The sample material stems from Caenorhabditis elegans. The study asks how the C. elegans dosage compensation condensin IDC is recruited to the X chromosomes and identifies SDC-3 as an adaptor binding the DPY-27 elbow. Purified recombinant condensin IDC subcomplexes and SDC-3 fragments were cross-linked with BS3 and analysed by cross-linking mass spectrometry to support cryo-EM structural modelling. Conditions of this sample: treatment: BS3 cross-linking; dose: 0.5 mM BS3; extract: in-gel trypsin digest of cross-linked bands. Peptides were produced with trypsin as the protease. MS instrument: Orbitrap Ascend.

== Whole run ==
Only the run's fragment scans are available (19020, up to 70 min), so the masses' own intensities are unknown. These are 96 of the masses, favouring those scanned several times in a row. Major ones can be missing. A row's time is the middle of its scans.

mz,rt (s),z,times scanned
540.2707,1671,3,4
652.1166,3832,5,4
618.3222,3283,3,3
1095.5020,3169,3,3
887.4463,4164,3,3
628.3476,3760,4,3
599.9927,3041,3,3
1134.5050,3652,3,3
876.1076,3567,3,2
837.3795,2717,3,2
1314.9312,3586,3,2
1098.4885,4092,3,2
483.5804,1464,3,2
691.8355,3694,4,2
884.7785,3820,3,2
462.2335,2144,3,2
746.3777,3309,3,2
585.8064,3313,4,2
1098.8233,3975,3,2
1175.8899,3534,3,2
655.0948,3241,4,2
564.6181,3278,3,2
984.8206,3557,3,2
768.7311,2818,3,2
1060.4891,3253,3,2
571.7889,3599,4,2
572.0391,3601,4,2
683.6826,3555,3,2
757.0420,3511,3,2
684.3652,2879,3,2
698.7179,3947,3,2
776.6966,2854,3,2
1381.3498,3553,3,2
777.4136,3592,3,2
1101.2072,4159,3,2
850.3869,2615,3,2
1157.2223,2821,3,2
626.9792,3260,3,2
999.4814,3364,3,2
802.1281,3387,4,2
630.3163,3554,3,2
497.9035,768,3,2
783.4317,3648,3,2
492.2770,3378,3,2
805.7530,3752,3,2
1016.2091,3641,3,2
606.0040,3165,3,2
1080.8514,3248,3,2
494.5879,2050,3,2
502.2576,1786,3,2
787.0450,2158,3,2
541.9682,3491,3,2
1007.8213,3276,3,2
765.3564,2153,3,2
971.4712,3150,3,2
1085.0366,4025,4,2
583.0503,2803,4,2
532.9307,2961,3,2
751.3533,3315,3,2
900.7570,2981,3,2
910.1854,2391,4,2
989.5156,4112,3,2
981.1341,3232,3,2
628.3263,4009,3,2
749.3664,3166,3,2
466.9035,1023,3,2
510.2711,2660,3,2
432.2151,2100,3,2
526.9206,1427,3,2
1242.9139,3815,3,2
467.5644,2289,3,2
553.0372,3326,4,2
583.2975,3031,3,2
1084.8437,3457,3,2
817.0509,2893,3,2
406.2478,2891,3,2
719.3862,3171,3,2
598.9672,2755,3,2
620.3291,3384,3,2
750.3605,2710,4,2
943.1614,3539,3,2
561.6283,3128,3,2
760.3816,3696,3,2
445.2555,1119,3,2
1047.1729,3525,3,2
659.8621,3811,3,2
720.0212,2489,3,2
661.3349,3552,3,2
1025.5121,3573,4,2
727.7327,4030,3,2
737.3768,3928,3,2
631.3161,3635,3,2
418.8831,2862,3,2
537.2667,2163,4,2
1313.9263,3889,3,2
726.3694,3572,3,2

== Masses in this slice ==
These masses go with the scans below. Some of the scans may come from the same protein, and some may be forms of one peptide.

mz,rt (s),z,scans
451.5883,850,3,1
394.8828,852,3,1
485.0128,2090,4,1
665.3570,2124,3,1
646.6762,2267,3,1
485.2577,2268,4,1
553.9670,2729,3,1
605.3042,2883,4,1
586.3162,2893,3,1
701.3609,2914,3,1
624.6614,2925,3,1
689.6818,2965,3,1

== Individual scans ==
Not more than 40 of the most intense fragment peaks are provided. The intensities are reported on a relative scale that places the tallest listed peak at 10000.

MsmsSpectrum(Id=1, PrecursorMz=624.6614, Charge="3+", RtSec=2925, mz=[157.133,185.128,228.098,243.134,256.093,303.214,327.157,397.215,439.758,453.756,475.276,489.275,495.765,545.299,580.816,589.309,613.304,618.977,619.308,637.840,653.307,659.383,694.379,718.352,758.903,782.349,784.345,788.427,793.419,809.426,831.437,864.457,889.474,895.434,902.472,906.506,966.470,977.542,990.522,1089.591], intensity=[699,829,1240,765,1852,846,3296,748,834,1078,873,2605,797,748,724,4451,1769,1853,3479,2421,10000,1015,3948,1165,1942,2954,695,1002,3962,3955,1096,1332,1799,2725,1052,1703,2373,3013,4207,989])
Candidate sequences:
- DPGNKPALIALEPM[Oxidation]YAR | 0.90
Assigned peaks: 653.307 y5; 327.157 y5++; 782.349 y6 +E; 895.434 y7 +L; 966.470 y8 +A; 793.419 b8; 397.215 b8++; 906.506 b9 +I; 453.756 b9++; 977.542 b10 +A; 489.275 b10++; 589.309 y5-CH4SO; 718.352 y6-CH4SO; 831.437 y7-CH4SO; 902.472 y8-CH4SO; 889.474 b9-NH3; 157.133 int AL-CO; 185.128 int AL; 243.134 int LE

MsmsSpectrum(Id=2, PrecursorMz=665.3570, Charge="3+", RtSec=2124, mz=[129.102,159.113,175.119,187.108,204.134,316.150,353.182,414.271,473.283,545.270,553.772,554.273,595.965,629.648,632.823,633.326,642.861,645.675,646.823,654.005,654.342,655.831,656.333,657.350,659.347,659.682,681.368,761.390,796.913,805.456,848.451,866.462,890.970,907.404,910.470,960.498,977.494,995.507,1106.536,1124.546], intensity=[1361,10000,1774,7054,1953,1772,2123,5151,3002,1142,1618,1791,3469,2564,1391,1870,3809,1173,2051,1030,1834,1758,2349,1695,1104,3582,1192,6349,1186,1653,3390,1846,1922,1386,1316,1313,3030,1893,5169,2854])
Candidate sequences:
- [Carbamidomethyl]-RPQIEAQQRELDALNR | 0.30
- RPQIE[Carbamidomethyl]AQQRELDALNR | 0.05
Localization is not certain.
Assigned peaks, taking the likeliest candidate: 175.119 y1 +R; 473.283 y4 +ALN; 657.350 y11++; 890.970 y15++; 681.368 b5; 761.390 b12++; 796.913 b13++ +A; 910.470 b15++ +LN; 659.347 parent-H2O+++; 659.682 parent-NH3+++

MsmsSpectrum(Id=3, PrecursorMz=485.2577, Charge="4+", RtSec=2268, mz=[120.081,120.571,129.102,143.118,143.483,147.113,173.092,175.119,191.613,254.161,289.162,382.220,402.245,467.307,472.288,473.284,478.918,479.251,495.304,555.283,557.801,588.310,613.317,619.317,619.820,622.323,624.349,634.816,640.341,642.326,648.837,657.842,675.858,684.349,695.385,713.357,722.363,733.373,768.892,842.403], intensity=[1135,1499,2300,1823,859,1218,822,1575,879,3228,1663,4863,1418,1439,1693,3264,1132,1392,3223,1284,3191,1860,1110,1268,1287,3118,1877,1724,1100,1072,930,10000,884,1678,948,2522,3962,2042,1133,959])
Candidate sequences:
- RPQIEAQ[Deamidated]QRELDALNR | 0.90
- RPQIEAQQ[Deamidated]RELDALNR | 0.10
Localization is not certain.
Assigned peaks, taking the likeliest candidate: 175.119 y1 +R; 289.162 y2 +N; 402.245 y3 +L; 473.284 y4 +A; 588.310 y5 +D; 557.801 y9++; 622.323 y10++ +Q[Deamidated]; 657.842 y11++ +A; 722.363 y12++ +E; 254.161 b2 +RP; 382.220 b3 +Q; 191.613 b3++; 495.304 b4 +I; 624.349 b5 +E; 695.385 b6 +A; 619.317 b10++; 675.858 b11++ +L; 733.373 b12++ +D; 768.892 b13++ +A; 613.317 y10-H2O++; 648.837 y11-H2O++; 713.357 y12-H2O++; 467.307 a4; 619.820 b10++ iso1

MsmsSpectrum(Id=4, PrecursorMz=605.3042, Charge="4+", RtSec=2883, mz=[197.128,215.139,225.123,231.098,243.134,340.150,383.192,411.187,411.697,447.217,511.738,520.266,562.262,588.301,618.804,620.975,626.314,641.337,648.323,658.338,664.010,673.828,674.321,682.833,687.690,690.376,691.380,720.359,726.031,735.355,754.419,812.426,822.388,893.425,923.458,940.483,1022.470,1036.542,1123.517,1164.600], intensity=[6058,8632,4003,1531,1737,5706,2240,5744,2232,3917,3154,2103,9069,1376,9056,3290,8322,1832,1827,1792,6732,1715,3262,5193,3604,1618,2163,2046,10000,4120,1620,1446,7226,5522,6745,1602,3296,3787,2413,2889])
Candidate sequences:
- ELDALNRELQLTEASSQK[Carbamidomethyl]C[Carbamidomethyl]R | 0.75
Assigned peaks: 520.266 y3 +K[Carbamidomethyl]C[Carbamidomethyl]R; 648.323 y4 +Q; 735.355 y5 +S; 822.388 y6 +S; 411.697 y6++; 893.425 y7 +A; 447.217 y7++; 1022.470 y8 +E; 511.738 y8++; 1123.517 y9 +T; 562.262 y9++; 618.804 y10++ +L; 682.833 y11++ +Q; 588.301 y14+++ +REL; 626.314 y15+++ +N; 664.010 y16+++ +L; 687.690 y17+++ +A; 726.031 y18+++ +D; 243.134 b2 +EL; 812.426 b7; 673.828 y11-H2O++; 674.321 y11-NH3++; 225.123 b2-H2O; 340.150 b3-H2O; 411.187 b4-H2O; 923.458 b8-H2O; 1036.542 b9-H2O; 1164.600 b10-H2O; 215.139 a2; 231.098 int TE

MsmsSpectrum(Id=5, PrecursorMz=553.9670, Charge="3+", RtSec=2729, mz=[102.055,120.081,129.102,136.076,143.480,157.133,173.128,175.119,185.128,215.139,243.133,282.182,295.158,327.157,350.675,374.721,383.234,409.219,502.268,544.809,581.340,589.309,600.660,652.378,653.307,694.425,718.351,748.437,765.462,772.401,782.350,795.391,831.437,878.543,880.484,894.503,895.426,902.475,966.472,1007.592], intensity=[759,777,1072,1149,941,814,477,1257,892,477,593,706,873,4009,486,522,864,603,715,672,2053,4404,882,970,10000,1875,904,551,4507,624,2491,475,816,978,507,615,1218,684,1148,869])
Compared with scan 1, this peptide measures about 212.08 Da lighter. Recurring here: that scan's y5, y5++, y6, y7 and y8. Shifted by that mass, divided by the ion's charge: that scan's b8 to 581.340 (b6 here), b9 to 694.425 (b7 here), b10 to 765.462 (b8 here), b10++ to 383.234 (b8++ here).
Candidate sequences:
- GNKPALIALEPM[Oxidation]YAR | 0.98
Assigned peaks: 175.119 y1 +R; 409.219 y3 +YA; 653.307 y5 +PM[Oxidation]; 327.157 y5++; 782.350 y6 +E; 895.426 y7 +L; 966.472 y8 +A; 581.340 b6; 694.425 b7 +I; 765.462 b8 +A; 383.234 b8++; 878.543 b9 +L; 1007.592 b10 +E; 589.309 y5-CH4SO; 295.158 y5-CH4SO++; 718.351 y6-CH4SO; 831.437 y7-CH4SO; 902.475 y8-CH4SO; 748.437 b8-NH3; 374.721 b8-NH3++; 157.133 int AL-CO; 185.128 int AL; 215.139 int LE-CO; 243.133 int LE; 282.182 int PAL; 102.055 E immonium; 136.076 Y immonium

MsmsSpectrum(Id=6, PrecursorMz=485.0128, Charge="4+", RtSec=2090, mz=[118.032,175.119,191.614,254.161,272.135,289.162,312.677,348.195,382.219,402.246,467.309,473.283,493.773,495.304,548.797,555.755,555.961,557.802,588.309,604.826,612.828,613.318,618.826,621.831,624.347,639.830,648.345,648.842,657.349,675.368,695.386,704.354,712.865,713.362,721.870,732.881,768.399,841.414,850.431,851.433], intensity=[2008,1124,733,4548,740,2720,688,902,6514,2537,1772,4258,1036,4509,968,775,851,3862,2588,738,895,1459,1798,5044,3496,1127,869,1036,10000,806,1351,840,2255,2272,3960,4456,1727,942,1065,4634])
Relative to scan 3, the neutral mass is about 0.98 Da lighter. The peaks in common include scan 3's b5, b6, y1, y2, y3, y4, y5 and y9++. Shifted by that mass, divided by the ion's charge: that scan's b10++ to 618.826, b11++ to 675.368, b12++ to 732.881, b13++ to 768.399, y10++ to 621.831.
Candidate sequences:
- RPQIEAQQRELDALNR | 0.99
Assigned peaks: 175.119 y1 +R; 289.162 y2 +N; 402.246 y3 +L; 473.283 y4 +A; 588.309 y5 +D; 493.773 y8++ +REL; 557.802 y9++ +Q; 621.831 y10++ +Q; 657.349 y11++ +A; 721.870 y12++ +E; 254.161 b2 +RP; 382.219 b3 +Q; 191.614 b3++; 495.304 b4 +I; 624.347 b5 +E; 312.677 b5++; 695.386 b6 +A; 348.195 b6++; 618.826 b10++; 675.368 b11++ +L; 732.881 b12++ +D; 768.399 b13++ +A; 272.135 y2-NH3; 548.797 y9-H2O++; 612.828 y10-H2O++; 613.318 y10-NH3++; 648.345 y11-H2O++; 648.842 y11-NH3++; 712.865 y12-H2O++; 713.362 y12-NH3++; 467.309 a4

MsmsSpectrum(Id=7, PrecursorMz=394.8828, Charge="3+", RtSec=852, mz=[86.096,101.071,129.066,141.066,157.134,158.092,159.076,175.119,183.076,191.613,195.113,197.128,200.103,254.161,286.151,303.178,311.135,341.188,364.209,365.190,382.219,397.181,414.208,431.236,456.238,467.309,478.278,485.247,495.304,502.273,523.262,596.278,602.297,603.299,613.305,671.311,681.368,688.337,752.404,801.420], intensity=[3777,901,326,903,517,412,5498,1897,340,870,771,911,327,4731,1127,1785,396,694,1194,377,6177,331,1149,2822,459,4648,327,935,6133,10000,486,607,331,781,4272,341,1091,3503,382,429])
Against scan 6, the neutral mass is about 754.40 Da lighter. Shared peaks include scan 6's b2, b3, b3++, b4 and y1.
Candidate sequences:
- RPQIE[Carbamidomethyl]AQQR | 0.90
Assigned peaks: 175.119 y1 +R; 303.178 y2 +Q; 431.236 y3 +Q; 502.273 y4 +A; 688.337 y5 +E[Carbamidomethyl]; 801.420 y6 +I; 254.161 b2 +RP; 382.219 b3 +Q; 191.613 b3++; 495.304 b4 +I; 681.368 b5 +E[Carbamidomethyl]; 341.188 b5++; 752.404 b6 +A; 158.092 y1-NH3; 286.151 y2-NH3; 414.208 y3-NH3; 485.247 y4-NH3; 671.311 y5-NH3; 456.238 y7-H2O++; 364.209 b3-H2O; 365.190 b3-NH3; 478.278 b4-NH3; 467.309 a4; 200.103 int AQ; 86.096 L/I immonium; 101.071 Q immonium

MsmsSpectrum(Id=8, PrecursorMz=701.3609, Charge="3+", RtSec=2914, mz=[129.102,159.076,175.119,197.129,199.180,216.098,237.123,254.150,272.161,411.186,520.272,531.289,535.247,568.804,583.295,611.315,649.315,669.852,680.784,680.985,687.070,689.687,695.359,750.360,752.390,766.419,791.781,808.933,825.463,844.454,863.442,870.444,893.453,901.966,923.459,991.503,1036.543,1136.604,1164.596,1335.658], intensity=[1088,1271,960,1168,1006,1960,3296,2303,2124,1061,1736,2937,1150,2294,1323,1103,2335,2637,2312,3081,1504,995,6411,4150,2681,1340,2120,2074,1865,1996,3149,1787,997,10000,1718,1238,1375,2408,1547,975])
Candidate sequences:
- [Carbamidomethyl]-ELDALNRELQLTEASSQK | 0.55
- E[Carbamidomethyl]LDALNRELQLTEASSQK | 0.15
Localization is not certain.
Assigned peaks, taking the likeliest candidate: 520.272 y5; 649.315 y6 +E; 750.360 y7 +T; 863.442 y8 +L; 991.503 y9 +Q; 752.390 y13++; 808.933 y14++ +L; 844.454 y15++ +A; 901.966 y16++ +D; 129.102 y1-H2O; 893.453 y16-NH3++; 611.315 b10-H2O++; 159.076 a1; 272.161 a2; 216.098 int SQ

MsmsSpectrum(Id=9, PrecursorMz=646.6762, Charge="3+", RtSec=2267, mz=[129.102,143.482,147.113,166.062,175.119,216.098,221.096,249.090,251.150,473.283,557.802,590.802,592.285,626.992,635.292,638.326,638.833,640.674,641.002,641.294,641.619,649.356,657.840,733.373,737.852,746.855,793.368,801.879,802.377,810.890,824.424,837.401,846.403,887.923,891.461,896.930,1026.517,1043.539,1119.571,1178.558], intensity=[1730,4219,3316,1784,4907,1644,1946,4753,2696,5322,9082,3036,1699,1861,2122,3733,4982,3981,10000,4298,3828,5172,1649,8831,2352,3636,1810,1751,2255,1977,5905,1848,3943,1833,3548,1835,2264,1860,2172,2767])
The same neutral mass as scan 3, at another charge and at about the same time. Shared peaks include scan 3's b12++, y1, y4, y9++ and y11++.
Candidate sequences:
- RPQIEAQ[Deamidated]QRELDALNR | 0.80
Assigned peaks: 175.119 y1 +R; 473.283 y4 +ALN; 557.802 y9++; 657.840 y11++ +AQ[Deamidated]; 891.461 y15++; 824.424 b7; 733.373 b12++; 640.674 parent-H2O+++; 641.002 parent-NH3+++

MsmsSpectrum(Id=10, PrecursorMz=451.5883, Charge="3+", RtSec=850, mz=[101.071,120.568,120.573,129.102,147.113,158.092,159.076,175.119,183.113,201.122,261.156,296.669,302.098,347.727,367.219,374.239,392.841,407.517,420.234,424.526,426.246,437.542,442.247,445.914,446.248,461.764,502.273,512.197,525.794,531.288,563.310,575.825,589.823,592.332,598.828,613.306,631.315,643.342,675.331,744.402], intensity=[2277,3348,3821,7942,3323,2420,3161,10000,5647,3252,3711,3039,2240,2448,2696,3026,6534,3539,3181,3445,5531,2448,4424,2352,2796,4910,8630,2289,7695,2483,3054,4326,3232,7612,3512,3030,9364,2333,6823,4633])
Compared with scan 7, this peptide measures about 170.12 Da heavier. The peaks in common include that scan's y1 and y4. Shifted by that mass, divided by the ion's charge: that scan's b5++ to 426.246 (b7++ here).
Candidate sequences:
- ARRPQIEAQQR | 0.99
Assigned peaks: 175.119 y1 +R; 502.273 y4 +AQQ; 631.315 y5 +E; 744.402 y6 +I; 563.310 y9++ +RPQ; 426.246 b7++; 461.764 b8++ +A; 525.794 b9++ +Q; 589.823 b10++ +Q; 158.092 y1-NH3; 613.306 y5-H2O; 367.219 b3-NH3; 592.332 b5-NH3; 296.669 b5-NH3++; 445.914 parent-NH3+++; 101.071 Q immonium; 446.248 parent-NH3+++ iso1

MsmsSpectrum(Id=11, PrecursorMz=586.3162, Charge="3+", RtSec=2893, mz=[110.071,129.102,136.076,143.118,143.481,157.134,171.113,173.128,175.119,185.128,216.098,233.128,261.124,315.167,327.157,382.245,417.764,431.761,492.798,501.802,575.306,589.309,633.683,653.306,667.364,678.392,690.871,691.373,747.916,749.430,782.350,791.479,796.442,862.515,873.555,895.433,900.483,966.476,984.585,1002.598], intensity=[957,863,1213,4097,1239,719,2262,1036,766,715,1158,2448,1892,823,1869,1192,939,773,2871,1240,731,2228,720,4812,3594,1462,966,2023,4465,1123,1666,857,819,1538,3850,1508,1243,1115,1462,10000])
Compared with scan 5, the neutral mass is about 97.05 Da heavier. Shared peaks include that scan's y1, y5, y5++, y6, y7 and y8. Shifted by that mass, divided by the ion's charge: scan 5's b6 to 678.392 (b7 here), b7 to 791.479 (b8 here), b8 to 862.515 (b9 here), b8++ to 431.761 (b9++ here).
Candidate sequences:
- PGNKPALIALEPM[Oxidation]YAR | 0.90
Assigned peaks: 175.119 y1 +R; 653.306 y5; 327.157 y5++; 782.350 y6 +E; 895.433 y7 +L; 966.476 y8 +A; 678.392 b7; 791.479 b8 +I; 862.515 b9 +A; 431.761 b9++; 589.309 y5-CH4SO; 136.076 Y immonium

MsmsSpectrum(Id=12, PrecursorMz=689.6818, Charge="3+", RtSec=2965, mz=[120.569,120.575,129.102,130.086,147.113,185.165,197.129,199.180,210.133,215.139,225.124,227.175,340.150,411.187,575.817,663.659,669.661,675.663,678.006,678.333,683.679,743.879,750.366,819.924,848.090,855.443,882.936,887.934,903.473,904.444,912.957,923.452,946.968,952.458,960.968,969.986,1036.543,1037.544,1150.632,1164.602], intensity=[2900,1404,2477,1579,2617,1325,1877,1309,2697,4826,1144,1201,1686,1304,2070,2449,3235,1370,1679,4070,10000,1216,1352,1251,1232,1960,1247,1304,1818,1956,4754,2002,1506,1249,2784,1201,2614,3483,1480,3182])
Candidate sequences:
- ELDALNRELQLTEASSQK + a sodium ion in place of a proton (+21.982 Da) (site open) | 0.40
Assigned peaks: 147.113 y1 +K; 225.124 y4++ +SSQ; 819.924 y14++; 855.443 y15++ +A; 912.957 y16++ +D; 960.968 b17++; 129.102 y1-H2O; 130.086 y1-NH3; 904.444 y16-NH3++; 340.150 b3-H2O; 411.187 b4-H2O; 923.452 b8-H2O; 1036.543 b9-H2O; 1164.602 b10-H2O; 887.934 b16-H2O++; 952.458 b17-NH3++; 215.139 a2; 683.679 parent-H2O+++

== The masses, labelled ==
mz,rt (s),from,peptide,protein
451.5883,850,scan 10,ARRPQIEAQQR,mix-1
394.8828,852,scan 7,RPQIE[Carbamidomethyl]AQQR,mix-1
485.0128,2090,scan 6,RPQIEAQQRELDALNR,mix-1
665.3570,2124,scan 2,[Carbamidomethyl]-RPQIEAQQRELDALNR (only a guess),"mix-1, if the peptide is right"
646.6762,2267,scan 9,RPQIEAQ[Deamidated]QRELDALNR (uncertain),"mix-1, if the peptide is right"
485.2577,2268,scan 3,RPQIEAQ[Deamidated]QRELDALNR (site uncertain),mix-1
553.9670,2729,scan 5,GNKPALIALEPM[Oxidation]YAR,mix-1
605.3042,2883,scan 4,ELDALNRELQLTEASSQK[Carbamidomethyl]C[Carbamidomethyl]R (uncertain),"mix-1, if the peptide is right"
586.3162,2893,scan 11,PGNKPALIALEPM[Oxidation]YAR,mix-1
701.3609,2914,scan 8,[Carbamidomethyl]-ELDALNRELQLTEASSQK (uncertain),"mix-1, if the peptide is right"
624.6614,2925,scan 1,DPGNKPALIALEPM[Oxidation]YAR,mix-1
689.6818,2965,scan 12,"ELDALNRELQLTEASSQK, carrying a sodium ion in place of a proton (+21.982 Da) at an undetermined site (only a guess)","mix-1, if the peptide is right"

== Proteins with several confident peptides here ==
- Scans 1, 3, 5, 6, 7, 10 and 11: 6 peptides of Mitotic chromosome and X-chromosome-associated protein mix-1 (mix-1, Q09591). These scans cover residues 683-715 of its 1244 residues. Scans 2, 4, 8, 9 and 12 may belong here too.